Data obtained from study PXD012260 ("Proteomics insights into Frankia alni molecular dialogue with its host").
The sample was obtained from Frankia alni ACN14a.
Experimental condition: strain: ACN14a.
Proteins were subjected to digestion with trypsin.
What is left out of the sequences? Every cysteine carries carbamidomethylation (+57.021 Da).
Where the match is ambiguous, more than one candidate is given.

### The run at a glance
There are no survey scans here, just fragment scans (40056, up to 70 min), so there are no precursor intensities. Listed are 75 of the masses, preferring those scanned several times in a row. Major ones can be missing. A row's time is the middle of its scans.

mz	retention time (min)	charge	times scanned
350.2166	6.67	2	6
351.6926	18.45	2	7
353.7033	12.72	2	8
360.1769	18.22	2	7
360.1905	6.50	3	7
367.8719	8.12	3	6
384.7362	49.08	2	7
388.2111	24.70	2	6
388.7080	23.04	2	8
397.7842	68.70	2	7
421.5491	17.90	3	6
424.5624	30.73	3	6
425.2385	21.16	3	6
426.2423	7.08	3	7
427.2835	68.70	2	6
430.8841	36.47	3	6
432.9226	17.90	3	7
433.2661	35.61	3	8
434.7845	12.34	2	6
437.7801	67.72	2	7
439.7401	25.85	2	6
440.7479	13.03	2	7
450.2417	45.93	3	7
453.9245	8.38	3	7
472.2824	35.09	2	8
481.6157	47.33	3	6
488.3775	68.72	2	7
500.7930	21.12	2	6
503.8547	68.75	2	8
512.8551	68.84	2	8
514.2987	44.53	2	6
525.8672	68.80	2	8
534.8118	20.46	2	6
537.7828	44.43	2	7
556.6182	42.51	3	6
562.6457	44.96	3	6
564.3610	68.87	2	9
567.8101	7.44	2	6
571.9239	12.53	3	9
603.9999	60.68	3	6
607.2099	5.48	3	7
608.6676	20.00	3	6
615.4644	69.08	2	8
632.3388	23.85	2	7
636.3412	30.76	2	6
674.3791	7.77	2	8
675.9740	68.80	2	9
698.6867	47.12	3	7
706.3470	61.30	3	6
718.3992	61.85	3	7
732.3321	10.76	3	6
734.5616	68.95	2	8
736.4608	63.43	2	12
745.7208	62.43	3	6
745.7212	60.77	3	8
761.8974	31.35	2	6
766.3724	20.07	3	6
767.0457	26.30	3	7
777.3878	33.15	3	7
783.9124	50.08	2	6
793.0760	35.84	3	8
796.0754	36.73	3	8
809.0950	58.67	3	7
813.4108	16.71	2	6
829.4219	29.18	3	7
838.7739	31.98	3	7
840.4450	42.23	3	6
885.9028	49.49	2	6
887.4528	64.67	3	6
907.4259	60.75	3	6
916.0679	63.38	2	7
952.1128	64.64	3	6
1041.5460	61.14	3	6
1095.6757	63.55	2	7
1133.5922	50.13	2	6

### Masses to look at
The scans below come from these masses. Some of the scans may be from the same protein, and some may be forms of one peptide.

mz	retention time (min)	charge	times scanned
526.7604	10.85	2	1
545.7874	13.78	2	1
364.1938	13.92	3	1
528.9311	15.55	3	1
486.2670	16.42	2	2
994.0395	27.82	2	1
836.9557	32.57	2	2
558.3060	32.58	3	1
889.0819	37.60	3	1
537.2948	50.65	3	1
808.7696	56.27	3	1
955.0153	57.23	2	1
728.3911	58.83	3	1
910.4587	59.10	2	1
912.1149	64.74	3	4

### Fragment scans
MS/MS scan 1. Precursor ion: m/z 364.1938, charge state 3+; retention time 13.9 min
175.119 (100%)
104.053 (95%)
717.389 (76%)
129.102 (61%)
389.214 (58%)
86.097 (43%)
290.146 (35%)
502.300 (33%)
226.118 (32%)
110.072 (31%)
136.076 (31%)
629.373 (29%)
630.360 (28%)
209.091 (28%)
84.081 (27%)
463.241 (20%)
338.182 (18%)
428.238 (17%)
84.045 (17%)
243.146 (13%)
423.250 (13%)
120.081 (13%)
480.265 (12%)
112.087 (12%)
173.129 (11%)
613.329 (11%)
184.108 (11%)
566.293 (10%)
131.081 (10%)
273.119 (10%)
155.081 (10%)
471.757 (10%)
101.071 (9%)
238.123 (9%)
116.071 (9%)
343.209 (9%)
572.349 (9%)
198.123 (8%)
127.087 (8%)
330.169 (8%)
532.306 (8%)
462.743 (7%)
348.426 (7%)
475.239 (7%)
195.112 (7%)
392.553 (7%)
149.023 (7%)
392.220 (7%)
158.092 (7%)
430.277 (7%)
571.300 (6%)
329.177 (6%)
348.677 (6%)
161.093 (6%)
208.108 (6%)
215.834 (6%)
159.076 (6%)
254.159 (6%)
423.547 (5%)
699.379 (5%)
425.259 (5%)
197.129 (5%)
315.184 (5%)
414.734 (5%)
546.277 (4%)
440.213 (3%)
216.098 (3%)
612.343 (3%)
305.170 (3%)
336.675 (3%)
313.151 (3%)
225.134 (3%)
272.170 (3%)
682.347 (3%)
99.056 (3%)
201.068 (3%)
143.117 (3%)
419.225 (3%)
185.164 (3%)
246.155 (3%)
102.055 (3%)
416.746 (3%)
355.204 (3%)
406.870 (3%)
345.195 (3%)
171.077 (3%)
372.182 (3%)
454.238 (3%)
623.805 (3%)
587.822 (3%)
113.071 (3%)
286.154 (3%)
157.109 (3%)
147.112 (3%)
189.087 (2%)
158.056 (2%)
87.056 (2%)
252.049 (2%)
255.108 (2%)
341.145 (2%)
Ranked matches:
1. MNKSQLVDR | 99%
From: DNA-binding protein HU-beta, NS1 (HU-1) (hupB, Q0RDK9)
Peak identities:
ion	m/z
imm. Q-NH3	84.045
imm. K-NH3	84.081
imm. L/I	86.097
imm. N	87.056
imm. Q	101.071
imm. M	104.053
imm. R-NH3	112.087
y1-H2O	157.109
y1-NH3	158.092
y1	175.119
y3++	195.112
SQ internal	216.098
NK internal	243.146
y2-NH3	273.119
y2	290.146
y3-NH3	372.182
y3	389.214
y7-NH3++	414.734
y7++	423.250
y8-NH3++	471.757
y8++	480.265
y4	502.300
y5-H2O	612.343
y5-NH3	613.329
y5	630.360
y6-H2O	699.379
y6	717.389

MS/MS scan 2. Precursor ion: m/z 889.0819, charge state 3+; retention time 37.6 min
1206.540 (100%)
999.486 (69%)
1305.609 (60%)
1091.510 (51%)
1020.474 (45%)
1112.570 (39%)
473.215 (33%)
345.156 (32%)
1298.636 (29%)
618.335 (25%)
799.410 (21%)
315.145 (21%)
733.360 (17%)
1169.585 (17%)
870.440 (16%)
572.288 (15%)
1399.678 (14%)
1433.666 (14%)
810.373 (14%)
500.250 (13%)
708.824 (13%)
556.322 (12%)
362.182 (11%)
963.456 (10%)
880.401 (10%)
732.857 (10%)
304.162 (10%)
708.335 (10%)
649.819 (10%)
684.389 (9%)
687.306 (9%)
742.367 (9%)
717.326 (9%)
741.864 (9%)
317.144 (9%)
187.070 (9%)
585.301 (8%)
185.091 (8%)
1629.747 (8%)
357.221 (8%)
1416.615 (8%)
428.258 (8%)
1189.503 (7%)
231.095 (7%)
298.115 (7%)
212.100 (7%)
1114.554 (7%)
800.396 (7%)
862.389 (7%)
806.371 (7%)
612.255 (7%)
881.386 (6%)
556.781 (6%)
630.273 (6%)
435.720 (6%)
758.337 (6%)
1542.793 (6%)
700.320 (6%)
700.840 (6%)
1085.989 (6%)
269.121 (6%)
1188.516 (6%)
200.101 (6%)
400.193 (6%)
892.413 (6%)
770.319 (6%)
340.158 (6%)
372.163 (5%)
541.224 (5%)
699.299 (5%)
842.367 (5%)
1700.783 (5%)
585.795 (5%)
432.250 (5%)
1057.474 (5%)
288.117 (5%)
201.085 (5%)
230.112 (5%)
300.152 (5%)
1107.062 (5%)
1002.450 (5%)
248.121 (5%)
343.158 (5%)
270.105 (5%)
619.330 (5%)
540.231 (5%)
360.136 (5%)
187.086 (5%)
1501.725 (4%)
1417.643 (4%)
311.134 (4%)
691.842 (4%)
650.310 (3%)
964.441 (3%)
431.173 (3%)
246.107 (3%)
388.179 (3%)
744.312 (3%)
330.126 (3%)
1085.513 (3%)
Ranked matches: no peptide assigned
Some peaks fit a peptide that may have been co-isolated: TGWQVDAGTEDWKER/2 at m/z 889.41, with y2 304.162, b3 345.156, b4 473.215, y4 618.335, b6 687.306, y5 733.360, y7 963.456, y8 1020.474, y9 1091.510, y10 1206.540, y11 1305.609, y12 1433.666

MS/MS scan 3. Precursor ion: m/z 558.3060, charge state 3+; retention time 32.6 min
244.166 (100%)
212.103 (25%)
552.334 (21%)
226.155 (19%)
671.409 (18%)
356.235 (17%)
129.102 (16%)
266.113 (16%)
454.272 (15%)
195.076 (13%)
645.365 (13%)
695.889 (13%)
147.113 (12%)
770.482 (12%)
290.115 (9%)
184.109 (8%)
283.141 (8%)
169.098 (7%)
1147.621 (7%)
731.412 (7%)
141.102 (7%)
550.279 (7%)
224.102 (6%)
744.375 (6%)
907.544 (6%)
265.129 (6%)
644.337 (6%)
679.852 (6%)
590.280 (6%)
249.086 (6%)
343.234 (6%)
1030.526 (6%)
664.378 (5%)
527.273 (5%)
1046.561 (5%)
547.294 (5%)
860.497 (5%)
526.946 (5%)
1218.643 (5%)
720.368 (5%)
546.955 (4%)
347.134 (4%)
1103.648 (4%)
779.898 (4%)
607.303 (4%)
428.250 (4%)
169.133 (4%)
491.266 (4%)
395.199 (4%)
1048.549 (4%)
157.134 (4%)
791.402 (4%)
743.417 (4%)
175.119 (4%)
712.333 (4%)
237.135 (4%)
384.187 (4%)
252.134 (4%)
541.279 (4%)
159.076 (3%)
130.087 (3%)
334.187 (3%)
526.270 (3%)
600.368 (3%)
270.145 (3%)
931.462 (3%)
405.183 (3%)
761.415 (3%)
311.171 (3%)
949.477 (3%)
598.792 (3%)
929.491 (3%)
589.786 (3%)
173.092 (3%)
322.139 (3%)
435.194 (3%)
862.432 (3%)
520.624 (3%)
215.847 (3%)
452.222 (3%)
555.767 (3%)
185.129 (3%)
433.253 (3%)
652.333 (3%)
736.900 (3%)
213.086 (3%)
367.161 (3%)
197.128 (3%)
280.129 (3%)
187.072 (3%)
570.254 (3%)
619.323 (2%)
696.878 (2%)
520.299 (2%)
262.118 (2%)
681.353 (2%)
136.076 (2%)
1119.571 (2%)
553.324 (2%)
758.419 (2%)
Ranked matches:
1. NPATGEPVHVAASVVPK | 99%
From: DNA-binding protein HU-beta, NS1 (HU-1) (hupB, Q0RDK9)
Peak identities:
ion	m/z
y1-H2O	129.102
y1-NH3	130.087
PA-CO internal	141.102
y1	147.113
TG internal	159.076
PA internal	169.098
PV-CO internal	169.133
AT internal	173.092
a2	184.109
GE internal	187.072
b2-NH3	195.076
PV internal	197.128
b2	212.103
y2-H2O	226.155
VH internal	237.135
y2	244.166
PAT-H2O internal	252.134
b3-H2O	265.129
b3-NH3	266.113
PAT internal	270.145
b3	283.141
PVH internal	334.187
y3	343.234
b4-NH3	367.161
b4	384.187
PVHV internal	433.253
b9++	452.222
y9++	454.272
y11++	552.334
b6	570.254
y6	600.368
b13-H2O++	607.303
y13++	645.365
y7	671.409
y14++	695.889
y15++	731.412
y8	770.482
y9	907.544
y11	1103.648

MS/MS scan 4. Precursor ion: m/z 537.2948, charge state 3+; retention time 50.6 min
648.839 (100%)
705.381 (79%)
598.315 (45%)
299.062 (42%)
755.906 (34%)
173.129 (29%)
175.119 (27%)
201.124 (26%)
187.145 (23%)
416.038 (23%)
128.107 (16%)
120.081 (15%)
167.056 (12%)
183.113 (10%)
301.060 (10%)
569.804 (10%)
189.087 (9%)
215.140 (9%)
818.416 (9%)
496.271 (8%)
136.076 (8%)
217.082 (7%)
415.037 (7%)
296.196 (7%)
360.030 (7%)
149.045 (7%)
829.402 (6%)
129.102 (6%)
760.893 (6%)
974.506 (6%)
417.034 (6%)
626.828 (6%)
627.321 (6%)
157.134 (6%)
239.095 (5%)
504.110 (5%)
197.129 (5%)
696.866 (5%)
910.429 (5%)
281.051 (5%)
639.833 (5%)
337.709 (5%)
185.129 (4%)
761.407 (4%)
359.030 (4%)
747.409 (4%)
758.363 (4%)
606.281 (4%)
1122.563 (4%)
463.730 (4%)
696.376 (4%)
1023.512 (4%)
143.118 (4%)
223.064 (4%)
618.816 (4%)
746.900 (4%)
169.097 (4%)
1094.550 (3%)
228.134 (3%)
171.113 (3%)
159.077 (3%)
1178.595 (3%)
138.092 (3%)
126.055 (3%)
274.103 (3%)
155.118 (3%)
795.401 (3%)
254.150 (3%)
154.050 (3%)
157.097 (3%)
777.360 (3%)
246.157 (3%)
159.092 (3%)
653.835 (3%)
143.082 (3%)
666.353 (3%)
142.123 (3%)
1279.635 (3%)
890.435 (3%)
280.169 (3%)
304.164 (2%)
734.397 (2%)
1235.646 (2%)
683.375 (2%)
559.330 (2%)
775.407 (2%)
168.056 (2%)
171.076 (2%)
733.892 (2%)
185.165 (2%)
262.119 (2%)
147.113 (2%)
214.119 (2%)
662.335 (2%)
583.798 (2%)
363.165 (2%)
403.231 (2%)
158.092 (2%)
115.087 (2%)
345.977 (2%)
Ranked matches:
1. VTITGFGVFERVER | 99%
From: DNA-binding protein HU-beta, NS1 (HU-1) (hupB, Q0RDK9)
Peak identities:
ion	m/z
imm. F	120.081
GV-CO internal	129.102
GV internal	157.097
y1-NH3	158.092
TG internal	159.077
a2	173.129
y1	175.119
b2-H2O	183.113
TI-CO internal	187.145
TI-H2O internal	197.129
b2	201.124
TI internal	215.140
GFG internal	262.119
y4++	280.169
b3-H2O	296.196
y2	304.164
TGFG internal	363.165
y3	403.231
y8++	496.271
y4	559.330
y9++	569.804
y10++	598.315
y11-H2O++	639.833
y11++	648.839
y12-H2O++	696.376
y12-NH3++	696.866
y12++	705.381
y13-H2O++	746.900
y13++	755.906
y6-NH3	818.416
y8-NH3	974.506
y10-NH3	1178.595
y11-NH3	1279.635

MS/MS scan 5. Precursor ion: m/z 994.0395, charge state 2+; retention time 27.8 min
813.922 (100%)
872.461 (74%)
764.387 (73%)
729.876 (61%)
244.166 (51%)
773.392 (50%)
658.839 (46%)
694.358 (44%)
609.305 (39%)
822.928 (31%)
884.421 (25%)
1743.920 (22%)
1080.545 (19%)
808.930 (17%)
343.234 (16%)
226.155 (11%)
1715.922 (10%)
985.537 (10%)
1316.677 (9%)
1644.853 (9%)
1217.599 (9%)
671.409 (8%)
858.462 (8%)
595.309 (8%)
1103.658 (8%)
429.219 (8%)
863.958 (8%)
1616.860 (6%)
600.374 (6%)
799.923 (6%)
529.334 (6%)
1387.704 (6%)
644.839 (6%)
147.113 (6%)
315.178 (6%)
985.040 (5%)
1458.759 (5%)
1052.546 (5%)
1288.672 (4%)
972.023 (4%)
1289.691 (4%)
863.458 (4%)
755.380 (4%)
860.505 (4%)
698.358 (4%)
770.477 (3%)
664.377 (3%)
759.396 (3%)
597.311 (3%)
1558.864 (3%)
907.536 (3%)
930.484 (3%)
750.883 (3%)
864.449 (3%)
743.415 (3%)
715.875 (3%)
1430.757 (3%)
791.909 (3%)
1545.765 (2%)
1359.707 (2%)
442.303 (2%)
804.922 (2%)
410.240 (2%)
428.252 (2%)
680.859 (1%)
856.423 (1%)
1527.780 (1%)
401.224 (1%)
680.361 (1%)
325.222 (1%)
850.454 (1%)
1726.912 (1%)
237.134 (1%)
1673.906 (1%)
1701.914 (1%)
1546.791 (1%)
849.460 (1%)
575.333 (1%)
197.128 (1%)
Compared with scan 3, this peptide measures about 314.17 Da heavier. The peaks in common include that scan's y1, y2, y3, y6, y7, y8, y9 and y11. Moved by the same mass, divided by the ion's charge: scan 3's b3 to 597.311 (b6 here), b4 to 698.358 (b7 here), b6 to 884.421 (b9 here), b9++ to 609.305 (b12++ here).
Ranked matches:
1. TGRNPATGEPVHVAASVVPK | 99%
From: DNA-binding protein HU-beta, NS1 (HU-1) (hupB, Q0RDK9)
Peak identities:
ion	m/z
y1	147.113
PV internal	197.128
y2-H2O	226.155
VH internal	237.134
y2	244.166
b3	315.178
y3-H2O	325.222
y3	343.234
a4	401.224
b4	429.219
y4	442.303
y5	529.334
PVHVAA internal	575.333
b6	597.311
y6	600.374
b12++	609.305
b13++	658.839
y7	671.409
b14++	694.358
b7	698.358
b15++	729.876
b8	755.380
b16-H2O++	764.387
y8	770.477
b16++	773.392
b17-H2O++	813.922
b17++	822.928
a9	856.423
b18-H2O++	863.458
b18-H2O++ 13C	863.958
b18++	872.461
b9	884.421
y9	907.536
precursor-H2O++	985.040
precursor-H2O++ 13C	985.537
a11	1052.546
b11	1080.545
y11	1103.658
b12	1217.599
a13	1288.672
b13	1316.677
a14	1359.707
b14	1387.704
b16-H2O	1527.780
b16	1545.765
y16	1558.864
a17	1616.860
b17	1644.853
a18	1715.922
b18	1743.920

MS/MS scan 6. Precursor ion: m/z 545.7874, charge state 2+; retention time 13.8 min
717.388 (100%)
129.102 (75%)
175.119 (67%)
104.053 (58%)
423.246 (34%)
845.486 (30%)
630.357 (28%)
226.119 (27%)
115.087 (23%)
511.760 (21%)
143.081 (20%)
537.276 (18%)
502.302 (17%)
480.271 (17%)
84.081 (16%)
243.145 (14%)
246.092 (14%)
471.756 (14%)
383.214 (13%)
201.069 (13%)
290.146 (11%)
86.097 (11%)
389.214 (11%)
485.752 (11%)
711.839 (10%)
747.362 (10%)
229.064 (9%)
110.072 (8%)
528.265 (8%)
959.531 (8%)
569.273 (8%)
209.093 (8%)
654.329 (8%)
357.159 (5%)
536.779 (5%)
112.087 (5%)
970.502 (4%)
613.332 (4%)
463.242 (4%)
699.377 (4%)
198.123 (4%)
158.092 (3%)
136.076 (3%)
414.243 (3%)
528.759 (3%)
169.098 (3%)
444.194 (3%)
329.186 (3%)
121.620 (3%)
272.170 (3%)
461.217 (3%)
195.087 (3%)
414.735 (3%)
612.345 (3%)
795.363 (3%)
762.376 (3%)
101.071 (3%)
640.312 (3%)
Same neutral mass as scan 1, at another charge and at about the same time. The peaks in common include that scan's y1, y2, y3, y4, y5, y6, y7++ and y8++.
Ranked matches:
1. MNKSQLVDR | 99%
From: DNA-binding protein HU-beta, NS1 (HU-1) (hupB, Q0RDK9)
Peak identities:
ion	m/z
imm. K-NH3	84.081
imm. L/I	86.097
imm. Q	101.071
imm. M	104.053
imm. R-NH3	112.087
y1-NH3	158.092
y1	175.119
b2-NH3	229.064
NK internal	243.145
b2	246.092
y2	290.146
b3-NH3	357.159
y3	389.214
y7-H2O++	414.243
y7-NH3++	414.735
y7++	423.246
b4-NH3	444.194
b4	461.217
y8-NH3++	471.756
y8++	480.271
y4	502.302
precursor-H2O++	536.779
precursor-NH3++	537.276
y5-H2O	612.345
y5-NH3	613.332
y5	630.357
y6-H2O	699.377
y6	717.388
y7	845.486
y8	959.531

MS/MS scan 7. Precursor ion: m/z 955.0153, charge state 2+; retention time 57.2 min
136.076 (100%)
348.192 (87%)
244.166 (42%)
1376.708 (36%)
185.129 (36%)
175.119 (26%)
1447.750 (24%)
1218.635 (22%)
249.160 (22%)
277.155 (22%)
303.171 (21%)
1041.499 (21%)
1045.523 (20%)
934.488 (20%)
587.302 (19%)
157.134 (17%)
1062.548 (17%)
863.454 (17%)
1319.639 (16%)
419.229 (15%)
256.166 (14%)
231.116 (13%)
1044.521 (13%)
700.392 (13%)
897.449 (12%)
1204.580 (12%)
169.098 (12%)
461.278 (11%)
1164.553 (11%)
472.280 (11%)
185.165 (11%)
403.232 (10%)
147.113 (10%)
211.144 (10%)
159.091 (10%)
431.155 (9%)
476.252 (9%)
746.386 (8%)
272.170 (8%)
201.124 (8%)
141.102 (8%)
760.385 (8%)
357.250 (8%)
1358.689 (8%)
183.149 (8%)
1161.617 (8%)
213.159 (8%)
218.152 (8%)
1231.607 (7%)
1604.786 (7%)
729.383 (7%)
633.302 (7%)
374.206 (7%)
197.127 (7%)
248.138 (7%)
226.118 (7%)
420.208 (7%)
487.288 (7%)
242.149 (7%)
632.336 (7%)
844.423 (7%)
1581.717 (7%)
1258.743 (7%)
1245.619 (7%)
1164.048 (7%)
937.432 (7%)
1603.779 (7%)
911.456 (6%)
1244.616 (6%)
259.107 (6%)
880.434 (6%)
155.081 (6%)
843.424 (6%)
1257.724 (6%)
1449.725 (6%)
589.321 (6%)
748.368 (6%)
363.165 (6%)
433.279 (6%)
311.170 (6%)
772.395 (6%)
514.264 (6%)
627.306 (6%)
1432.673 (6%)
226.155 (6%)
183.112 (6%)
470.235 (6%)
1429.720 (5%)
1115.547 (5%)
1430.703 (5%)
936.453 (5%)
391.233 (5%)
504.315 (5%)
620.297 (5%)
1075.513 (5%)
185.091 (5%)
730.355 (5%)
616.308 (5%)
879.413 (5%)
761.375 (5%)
Ranked matches:
1. ALYLAGTGVQAYIDDLPK at M+1 | 99%
From: Secreted protein putative Thioredoxin-like domain (FRAAL1526, Q0RQJ2)
Peak identities:
ion	m/z
imm. Y	136.076
y1	147.113
a2	157.134
LP-CO internal	183.149
b2	185.129
LP internal	211.144
y2-H2O	226.155
LAG internal	242.149
y2	244.166
LY-CO internal	249.160
LY internal	277.155
b3	348.192
y3	357.250
QAY internal	363.165
a4	433.279
b4	461.278
y4	472.280
QAYI internal	476.252
y5	587.302
y6	700.392
y7	863.454
y8	934.488
y9-NH3	1045.523
y9	1062.548
y10	1161.617
y11	1218.635
y13-H2O	1358.689
y13	1376.708
y14-H2O	1429.720
y14	1447.750

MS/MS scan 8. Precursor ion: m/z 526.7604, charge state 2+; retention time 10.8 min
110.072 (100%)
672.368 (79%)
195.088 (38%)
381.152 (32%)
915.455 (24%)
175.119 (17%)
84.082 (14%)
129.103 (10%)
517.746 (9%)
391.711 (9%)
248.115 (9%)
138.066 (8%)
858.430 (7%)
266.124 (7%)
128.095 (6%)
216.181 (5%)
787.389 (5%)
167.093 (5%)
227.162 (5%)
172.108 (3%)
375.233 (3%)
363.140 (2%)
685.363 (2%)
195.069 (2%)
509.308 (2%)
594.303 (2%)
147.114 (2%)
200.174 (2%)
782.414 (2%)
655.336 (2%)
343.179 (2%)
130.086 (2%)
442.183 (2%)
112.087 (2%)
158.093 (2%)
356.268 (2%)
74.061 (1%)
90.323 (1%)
Ranked matches:
1. HGADPAETVR | 99%
From: GntR-family transcriptional regulator (FRAAL3533, Q0RJY4)
Peak identities:
ion	m/z
imm. T	74.061
imm. H	110.072
imm. R-NH3	112.087
y1-NH3	158.093
a2	167.093
y1	175.119
b2	195.088
b3-H2O	248.115
b3	266.124
b4-H2O	363.140
y3	375.233
b4	381.152
y6-NH3	655.336
y6	672.368
y7	787.389
y8	858.430
y9	915.455

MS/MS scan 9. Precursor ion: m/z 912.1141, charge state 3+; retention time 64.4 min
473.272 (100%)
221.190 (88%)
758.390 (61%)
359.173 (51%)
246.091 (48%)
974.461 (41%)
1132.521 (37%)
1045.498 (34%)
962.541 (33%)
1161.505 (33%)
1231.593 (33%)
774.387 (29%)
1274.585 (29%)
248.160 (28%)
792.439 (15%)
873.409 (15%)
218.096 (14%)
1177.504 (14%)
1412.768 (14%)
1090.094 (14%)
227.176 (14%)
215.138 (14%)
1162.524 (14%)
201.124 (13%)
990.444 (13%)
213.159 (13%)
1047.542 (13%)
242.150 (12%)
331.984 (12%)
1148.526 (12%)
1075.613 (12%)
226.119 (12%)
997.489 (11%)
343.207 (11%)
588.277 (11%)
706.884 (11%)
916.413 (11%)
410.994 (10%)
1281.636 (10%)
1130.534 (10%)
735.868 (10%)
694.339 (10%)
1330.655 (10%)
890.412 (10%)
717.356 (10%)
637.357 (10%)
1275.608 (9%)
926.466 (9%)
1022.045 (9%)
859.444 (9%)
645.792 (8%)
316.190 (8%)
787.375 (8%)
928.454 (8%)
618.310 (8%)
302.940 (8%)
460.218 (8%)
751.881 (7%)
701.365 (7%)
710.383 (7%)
Ranked matches: not identified
Some peaks fit a peptide that may have been co-isolated: NMITGAAQM[Oxidation]DGAILVVSATDGPMPQTK/3 at m/z 911.78, with b2 246.091, y2 248.160, b3 359.173, y4 473.272, b6 588.277, y6 701.365, y7 758.390, b8 787.375, y8 873.409, y9 974.461, y10 1045.498, b12 1177.504, y12 1231.593

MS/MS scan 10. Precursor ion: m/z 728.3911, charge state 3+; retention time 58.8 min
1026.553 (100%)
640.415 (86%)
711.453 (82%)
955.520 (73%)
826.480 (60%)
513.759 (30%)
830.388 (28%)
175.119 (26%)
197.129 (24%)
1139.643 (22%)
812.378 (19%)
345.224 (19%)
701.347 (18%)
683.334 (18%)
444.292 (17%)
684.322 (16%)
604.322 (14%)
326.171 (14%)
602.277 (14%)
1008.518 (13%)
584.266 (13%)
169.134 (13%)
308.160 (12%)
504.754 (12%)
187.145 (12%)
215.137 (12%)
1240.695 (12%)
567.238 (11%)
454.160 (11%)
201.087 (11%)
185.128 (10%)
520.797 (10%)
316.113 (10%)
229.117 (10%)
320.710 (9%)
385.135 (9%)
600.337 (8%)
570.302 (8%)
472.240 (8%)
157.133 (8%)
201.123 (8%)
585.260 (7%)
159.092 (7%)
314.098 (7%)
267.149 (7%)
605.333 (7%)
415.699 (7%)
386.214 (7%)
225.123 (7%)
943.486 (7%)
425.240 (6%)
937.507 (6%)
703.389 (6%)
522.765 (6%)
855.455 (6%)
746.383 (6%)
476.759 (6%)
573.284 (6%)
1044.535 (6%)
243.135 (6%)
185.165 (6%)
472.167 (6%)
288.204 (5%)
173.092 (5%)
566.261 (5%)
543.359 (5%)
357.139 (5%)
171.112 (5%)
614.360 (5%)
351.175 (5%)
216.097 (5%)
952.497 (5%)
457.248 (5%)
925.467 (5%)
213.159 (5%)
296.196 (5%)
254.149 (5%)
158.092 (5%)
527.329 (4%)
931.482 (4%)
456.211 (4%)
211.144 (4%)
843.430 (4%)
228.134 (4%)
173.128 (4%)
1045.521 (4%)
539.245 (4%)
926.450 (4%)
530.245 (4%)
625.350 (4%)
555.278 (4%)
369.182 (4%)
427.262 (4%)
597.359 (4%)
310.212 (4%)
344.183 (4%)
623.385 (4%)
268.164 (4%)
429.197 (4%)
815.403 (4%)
Ranked matches:
1. QSDASLVELTLAEDAPVVGLR | 99%
From: Trk system potassium uptake protein trkA (K(+)-uptake protein trkA) (FRAAL2084, Q0RP02)
Peak identities:
ion	m/z
LA-CO internal	157.133
y1-NH3	158.092
PV-CO internal	169.134
GL internal	171.112
AE-CO internal	173.092
SL-CO internal	173.128
y1	175.119
LA internal	185.128
LV-CO internal	185.165
LT-CO internal	187.145
PV internal	197.129
AE internal	201.087
SL internal	201.123
LV internal	213.159
LT internal	215.137
b2	216.097
EL-H2O internal	225.123
VE internal	229.117
EL internal	243.135
APV internal	268.164
y2	288.204
PVV internal	296.196
b3-NH3	314.098
AED internal	316.113
y6++	320.710
ELT-H2O internal	326.171
ELT internal	344.183
y3	345.224
b4-NH3	385.135
y4-NH3	427.262
LAED internal	429.197
y4	444.292
b5-NH3	472.167
y5	543.359
b6-H2O	584.266
b6	602.277
y6-NH3	623.385
y6	640.415
b7-H2O	683.334
b7-NH3	684.322
b7	701.347
y7	711.453
b8-H2O	812.378
y8	826.480
b8	830.388
b9-H2O	925.467
b9-NH3	926.450
y9-H2O	937.507
y9	955.520
y10	1026.553
y11	1139.643
y12	1240.695

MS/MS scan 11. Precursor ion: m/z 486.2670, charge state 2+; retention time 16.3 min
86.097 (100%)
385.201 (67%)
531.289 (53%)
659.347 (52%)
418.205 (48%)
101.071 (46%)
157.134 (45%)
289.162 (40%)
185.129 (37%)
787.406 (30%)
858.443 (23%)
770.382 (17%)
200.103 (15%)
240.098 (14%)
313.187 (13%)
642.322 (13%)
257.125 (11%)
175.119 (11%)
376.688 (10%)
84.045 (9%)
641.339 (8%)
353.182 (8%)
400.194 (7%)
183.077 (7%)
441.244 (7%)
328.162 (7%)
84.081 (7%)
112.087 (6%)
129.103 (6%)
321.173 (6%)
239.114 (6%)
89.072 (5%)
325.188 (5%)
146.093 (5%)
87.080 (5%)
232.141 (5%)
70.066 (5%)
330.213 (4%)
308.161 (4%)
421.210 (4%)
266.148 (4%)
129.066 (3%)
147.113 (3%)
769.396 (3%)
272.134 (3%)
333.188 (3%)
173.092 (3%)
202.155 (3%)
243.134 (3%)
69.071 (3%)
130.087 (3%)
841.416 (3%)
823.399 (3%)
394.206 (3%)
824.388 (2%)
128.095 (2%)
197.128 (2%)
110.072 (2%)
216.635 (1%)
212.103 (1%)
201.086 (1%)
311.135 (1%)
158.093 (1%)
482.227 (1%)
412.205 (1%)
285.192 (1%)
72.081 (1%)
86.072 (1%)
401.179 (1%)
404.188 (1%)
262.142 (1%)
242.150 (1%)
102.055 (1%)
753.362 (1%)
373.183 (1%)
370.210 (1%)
Ranked matches:
1. IAQQIEGGR | 99%
From: DNA-binding protein HU-beta, NS1 (HU-1) (hupB, Q0RDK9)
Peak identities:
ion	m/z
imm. E-H2O	84.045
imm. L/I	86.097
imm. Q	101.071
imm. E	102.055
imm. R-NH3	112.087
a2	157.134
y1-NH3	158.093
y1	175.119
b2	185.129
AQ internal	200.103
y2	232.141
QI internal	242.150
IE internal	243.134
QQ internal	257.125
y5++	266.148
y3-NH3	272.134
a3	285.192
y3	289.162
b3	313.187
y6-H2O++	321.173
AQQ internal	328.162
QQI internal	370.210
y7-H2O++	385.201
y7++	394.206
y4-H2O	400.194
y4-NH3	401.179
y4	418.205
y8-NH3++	421.210
b4	441.244
y5	531.289
y6-H2O	641.339
y6-NH3	642.322
y6	659.347
y7-H2O	769.396
y7-NH3	770.382
y7	787.406
y8-NH3	841.416
y8	858.443

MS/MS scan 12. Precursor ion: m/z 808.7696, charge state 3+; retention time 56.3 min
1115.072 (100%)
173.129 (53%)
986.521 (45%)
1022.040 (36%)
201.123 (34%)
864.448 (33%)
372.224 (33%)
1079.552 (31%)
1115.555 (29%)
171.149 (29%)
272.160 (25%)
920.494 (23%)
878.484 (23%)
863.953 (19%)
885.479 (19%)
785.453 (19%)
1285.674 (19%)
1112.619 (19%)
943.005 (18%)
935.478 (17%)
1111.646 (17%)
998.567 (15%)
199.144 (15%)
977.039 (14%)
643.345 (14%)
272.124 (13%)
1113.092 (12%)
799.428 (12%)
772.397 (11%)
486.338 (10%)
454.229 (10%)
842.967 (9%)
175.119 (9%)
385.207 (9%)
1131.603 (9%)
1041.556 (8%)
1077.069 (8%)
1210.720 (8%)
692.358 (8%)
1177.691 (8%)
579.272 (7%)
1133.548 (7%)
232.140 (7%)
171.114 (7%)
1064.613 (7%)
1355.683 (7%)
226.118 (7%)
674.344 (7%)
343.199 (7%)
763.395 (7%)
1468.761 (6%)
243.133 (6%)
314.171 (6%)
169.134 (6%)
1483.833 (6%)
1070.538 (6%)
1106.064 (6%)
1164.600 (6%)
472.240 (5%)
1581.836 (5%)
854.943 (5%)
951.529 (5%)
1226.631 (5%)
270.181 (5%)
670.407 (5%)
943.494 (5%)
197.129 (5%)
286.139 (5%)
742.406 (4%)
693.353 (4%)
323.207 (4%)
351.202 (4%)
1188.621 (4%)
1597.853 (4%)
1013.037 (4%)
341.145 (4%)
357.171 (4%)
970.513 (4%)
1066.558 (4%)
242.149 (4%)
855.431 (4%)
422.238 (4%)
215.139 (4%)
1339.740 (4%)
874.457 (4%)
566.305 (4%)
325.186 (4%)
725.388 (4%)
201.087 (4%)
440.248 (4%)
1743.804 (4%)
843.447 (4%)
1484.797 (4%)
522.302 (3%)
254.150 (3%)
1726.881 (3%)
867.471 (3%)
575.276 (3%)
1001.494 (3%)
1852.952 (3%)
Ranked matches:
1. SIAAELLENGSEVLIIERDPQK | 99%
From: Trk system potassium uptake protein trkA (K(+)-uptake protein trkA) (FRAAL2084, Q0RP02)
Peak identities:
ion	m/z
a2	173.129
b2	201.123
b3-H2O	254.150
AAE internal	272.124
b3	272.160
AEL internal	314.171
b4-H2O	325.186
DPQ internal	341.145
b4	343.199
y3	372.224
IAAE internal	385.207
b5-H2O	454.229
b5	472.240
y5	643.345
y13++	742.406
y6	772.397
y14++	799.428
y15-H2O++	854.943
y15-NH3++	855.431
y15++	863.953
y15++ 13C	864.448
y7-H2O	867.471
y7	885.479
y16++	920.494
y17++	977.039
y8	998.567
y18++	1041.556
b20-H2O++	1066.558
y19++	1077.069
y9	1111.646
y10	1210.720
y11	1339.740
y13	1483.833
y14	1597.853
y15	1726.881
Likely co-fragmented peptide: AVAVLRPEDLILGSDTVVEVDGR/3 at m/z 808.45, with b2 171.114, y1 175.119, y2 232.140, b3 242.149, y5 575.276, y6 674.344, y8 874.457, b9 951.529, b10 1064.613, y11 1133.548, b11 1177.691

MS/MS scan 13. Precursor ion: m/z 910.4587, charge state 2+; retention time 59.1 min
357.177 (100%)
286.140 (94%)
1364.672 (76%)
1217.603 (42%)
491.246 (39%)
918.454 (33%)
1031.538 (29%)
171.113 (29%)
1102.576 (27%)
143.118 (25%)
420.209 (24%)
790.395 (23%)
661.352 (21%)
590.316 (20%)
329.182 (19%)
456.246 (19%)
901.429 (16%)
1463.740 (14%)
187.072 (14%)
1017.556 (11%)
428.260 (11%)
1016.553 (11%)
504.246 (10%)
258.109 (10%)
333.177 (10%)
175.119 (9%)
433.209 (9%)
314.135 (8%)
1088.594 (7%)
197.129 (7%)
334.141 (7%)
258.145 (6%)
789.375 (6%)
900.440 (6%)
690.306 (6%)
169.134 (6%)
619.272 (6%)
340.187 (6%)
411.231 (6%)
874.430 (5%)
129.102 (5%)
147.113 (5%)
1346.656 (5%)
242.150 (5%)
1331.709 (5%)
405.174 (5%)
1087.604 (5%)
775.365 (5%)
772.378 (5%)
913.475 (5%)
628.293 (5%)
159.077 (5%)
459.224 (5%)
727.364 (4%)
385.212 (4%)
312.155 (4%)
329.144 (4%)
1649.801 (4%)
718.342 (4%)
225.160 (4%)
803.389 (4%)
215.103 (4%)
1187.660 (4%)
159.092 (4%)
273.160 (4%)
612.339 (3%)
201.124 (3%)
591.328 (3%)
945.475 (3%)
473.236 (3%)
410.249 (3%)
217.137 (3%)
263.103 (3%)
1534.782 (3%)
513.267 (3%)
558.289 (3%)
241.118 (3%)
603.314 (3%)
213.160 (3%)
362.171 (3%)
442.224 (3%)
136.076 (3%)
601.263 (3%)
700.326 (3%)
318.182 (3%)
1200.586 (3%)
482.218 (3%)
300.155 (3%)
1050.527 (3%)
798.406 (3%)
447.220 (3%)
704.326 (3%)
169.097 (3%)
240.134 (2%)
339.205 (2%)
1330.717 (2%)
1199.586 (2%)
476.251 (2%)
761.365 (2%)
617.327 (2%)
Ranked matches:
1. AVDAVFDAIQEAVASGEK | 99%
From: DNA-binding protein HU-beta, NS1 (HU-1) (hupB, Q0RDK9)
Peak identities:
ion	m/z
y1-H2O	129.102
a2	143.118
y1	147.113
AS internal	159.077
b2	171.113
DA internal	187.072
VD internal	215.103
IQ internal	242.150
QE internal	258.109
a3	258.145
FD internal	263.103
b3	286.140
DAI internal	300.155
AVF internal	318.182
QEA internal	329.144
a4	329.182
y3	333.177
FDA internal	334.141
b4	357.177
VFD internal	362.171
y4	420.209
DAVF internal	433.209
b5	456.246
y5-H2O	473.236
y5	491.246
y6	590.316
b6	603.314
y7	661.352
b7-H2O	700.326
b7	718.342
y8-H2O	772.378
b8	789.375
y8	790.395
y9-H2O	900.440
y9-NH3	901.429
y9	918.454
y10	1031.538
y11	1102.576
y12-H2O	1199.586
y12-NH3	1200.586
y12	1217.603
y13-H2O	1346.656
y13	1364.672
y14	1463.740
y15	1534.782
y16	1649.801

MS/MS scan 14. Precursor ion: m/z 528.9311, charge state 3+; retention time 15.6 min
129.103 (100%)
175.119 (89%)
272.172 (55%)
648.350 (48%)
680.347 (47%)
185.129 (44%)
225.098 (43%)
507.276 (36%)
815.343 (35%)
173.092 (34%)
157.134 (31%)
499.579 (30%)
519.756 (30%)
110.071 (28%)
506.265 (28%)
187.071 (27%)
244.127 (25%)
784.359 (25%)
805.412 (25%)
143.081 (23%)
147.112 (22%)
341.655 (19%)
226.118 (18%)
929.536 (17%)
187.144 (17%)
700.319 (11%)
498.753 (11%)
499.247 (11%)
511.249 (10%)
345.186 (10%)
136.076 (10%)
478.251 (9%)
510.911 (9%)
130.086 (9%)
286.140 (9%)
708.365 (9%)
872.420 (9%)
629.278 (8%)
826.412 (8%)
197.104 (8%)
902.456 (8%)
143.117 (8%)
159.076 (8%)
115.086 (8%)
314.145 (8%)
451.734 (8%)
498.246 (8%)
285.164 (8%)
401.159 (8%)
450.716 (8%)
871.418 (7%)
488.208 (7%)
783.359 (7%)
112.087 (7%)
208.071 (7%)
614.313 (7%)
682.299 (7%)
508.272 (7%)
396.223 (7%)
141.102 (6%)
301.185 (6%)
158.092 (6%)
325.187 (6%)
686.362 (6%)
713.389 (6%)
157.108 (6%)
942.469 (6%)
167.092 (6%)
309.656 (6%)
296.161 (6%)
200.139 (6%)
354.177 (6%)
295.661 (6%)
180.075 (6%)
Ranked matches: unassigned

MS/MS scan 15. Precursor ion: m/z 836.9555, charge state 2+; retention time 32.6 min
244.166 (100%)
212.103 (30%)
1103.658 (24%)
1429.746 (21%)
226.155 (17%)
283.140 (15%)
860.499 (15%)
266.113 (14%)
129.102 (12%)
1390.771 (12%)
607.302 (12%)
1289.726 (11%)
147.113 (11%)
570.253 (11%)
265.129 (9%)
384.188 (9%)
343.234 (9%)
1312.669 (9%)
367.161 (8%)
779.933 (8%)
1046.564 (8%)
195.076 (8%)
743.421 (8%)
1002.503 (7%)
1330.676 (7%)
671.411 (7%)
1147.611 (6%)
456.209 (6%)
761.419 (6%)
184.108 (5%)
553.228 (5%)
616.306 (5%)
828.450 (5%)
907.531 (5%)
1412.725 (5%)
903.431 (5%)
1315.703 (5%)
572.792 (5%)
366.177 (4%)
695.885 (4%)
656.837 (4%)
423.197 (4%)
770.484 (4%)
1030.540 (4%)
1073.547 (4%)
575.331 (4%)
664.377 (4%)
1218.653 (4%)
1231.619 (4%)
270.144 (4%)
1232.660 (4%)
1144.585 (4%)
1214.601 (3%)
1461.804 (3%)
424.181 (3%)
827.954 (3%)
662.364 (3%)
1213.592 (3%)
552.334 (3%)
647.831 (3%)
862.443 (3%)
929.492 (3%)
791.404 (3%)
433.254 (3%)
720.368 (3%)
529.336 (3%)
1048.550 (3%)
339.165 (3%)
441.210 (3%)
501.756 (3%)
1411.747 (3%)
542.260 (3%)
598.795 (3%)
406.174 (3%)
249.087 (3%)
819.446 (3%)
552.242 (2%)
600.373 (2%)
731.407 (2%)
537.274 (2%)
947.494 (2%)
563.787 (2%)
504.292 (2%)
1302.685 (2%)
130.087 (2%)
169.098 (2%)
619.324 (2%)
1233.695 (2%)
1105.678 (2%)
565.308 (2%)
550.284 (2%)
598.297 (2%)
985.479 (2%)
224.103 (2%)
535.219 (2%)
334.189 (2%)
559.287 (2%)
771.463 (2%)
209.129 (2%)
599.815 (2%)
Same neutral mass as scan 3, in a different charge state and at about the same time. Recurring here: scan 3's y6, y7, y8, y9, y11, y11++, y14++ and y15++.
Ranked matches:
1. NPATGEPVHVAASVVPK | 99%
From: DNA-binding protein HU-beta, NS1 (HU-1) (hupB, Q0RDK9)
Peak identities:
ion	m/z
y1-H2O	129.102
y1-NH3	130.087
y1	147.113
PA internal	169.098
a2	184.108
b2-NH3	195.076
b2	212.103
y2-H2O	226.155
y2	244.166
b3-H2O	265.129
b3-NH3	266.113
PAT internal	270.144
b3	283.140
PVH internal	334.189
y3	343.234
b4-H2O	366.177
b4-NH3	367.161
b4	384.188
b5-H2O	423.197
b5-NH3	424.181
PVHV internal	433.254
b5	441.210
PATGE internal	456.209
b10++	501.756
PVHVA internal	504.292
y5	529.336
b11++	537.274
a6	542.260
b6-H2O	552.242
y11++	552.334
b6-NH3	553.228
b12-H2O++	563.787
b6	570.253
b12++	572.792
PVHVAA internal	575.331
y6	600.373
b13-H2O++	607.302
b13++	616.306
b14-H2O++	656.837
y7	671.411
y14++	695.885
y15++	731.407
y8	770.484
y16++	779.933
precursor-H2O++	827.954
precursor-NH3++	828.450
b9	903.431
y9	907.531
b10-NH3	985.479
b10	1002.503
b11	1073.547
y11	1103.658
b12	1144.585
b13-H2O	1213.592
b13-H2O 13C	1214.601
b13	1231.619
y13	1289.726
a14	1302.685
b14-H2O	1312.669
b14	1330.676
y14	1390.771
b15-H2O	1411.747
b15-NH3	1412.725
b15	1429.746
y15	1461.804

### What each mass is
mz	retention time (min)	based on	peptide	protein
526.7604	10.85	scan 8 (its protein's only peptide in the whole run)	HGADPAETVR	GntR-family transcriptional regulator (Q0RJY4) (rests on one peptide)
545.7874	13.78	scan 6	MNKSQLVDR	hupB
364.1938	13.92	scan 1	MNKSQLVDR	hupB
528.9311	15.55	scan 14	unknown	-
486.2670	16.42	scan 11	IAQQIEGGR	hupB
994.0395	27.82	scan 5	TGRNPATGEPVHVAASVVPK	hupB
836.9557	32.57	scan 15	NPATGEPVHVAASVVPK	hupB
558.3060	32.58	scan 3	NPATGEPVHVAASVVPK	hupB
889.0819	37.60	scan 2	unknown	-
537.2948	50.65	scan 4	VTITGFGVFERVER	hupB
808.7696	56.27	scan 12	SIAAELLENGSEVLIIERDPQK	Trk system potassium uptake protein trkA (K(+)-uptake protein trkA) (Q0RP02)
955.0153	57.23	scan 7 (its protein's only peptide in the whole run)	ALYLAGTGVQAYIDDLPK at M+1	Secreted protein putative Thioredoxin-like domain (Q0RQJ2) (rests on one peptide)
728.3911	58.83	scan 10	QSDASLVELTLAEDAPVVGLR	Trk system potassium uptake protein trkA (K(+)-uptake protein trkA) (Q0RP02)
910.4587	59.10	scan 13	AVDAVFDAIQEAVASGEK	hupB
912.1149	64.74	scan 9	unknown	-

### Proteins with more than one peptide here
- Scans 1, 3, 4, 5, 6, 11, 13 and 15: 6 peptides of DNA-binding protein HU-beta, NS1 (HU-1) (hupB, Q0RDK9). These scans cover residues 1-18, 24-55 and 59-78 of its 94 residues.
- Scans 10 and 12: 2 peptides of Trk system potassium uptake protein trkA (K(+)-uptake protein trkA) (FRAAL2084, Q0RP02). These scans cover residues 11-32 and 141-161 of its 224 residues.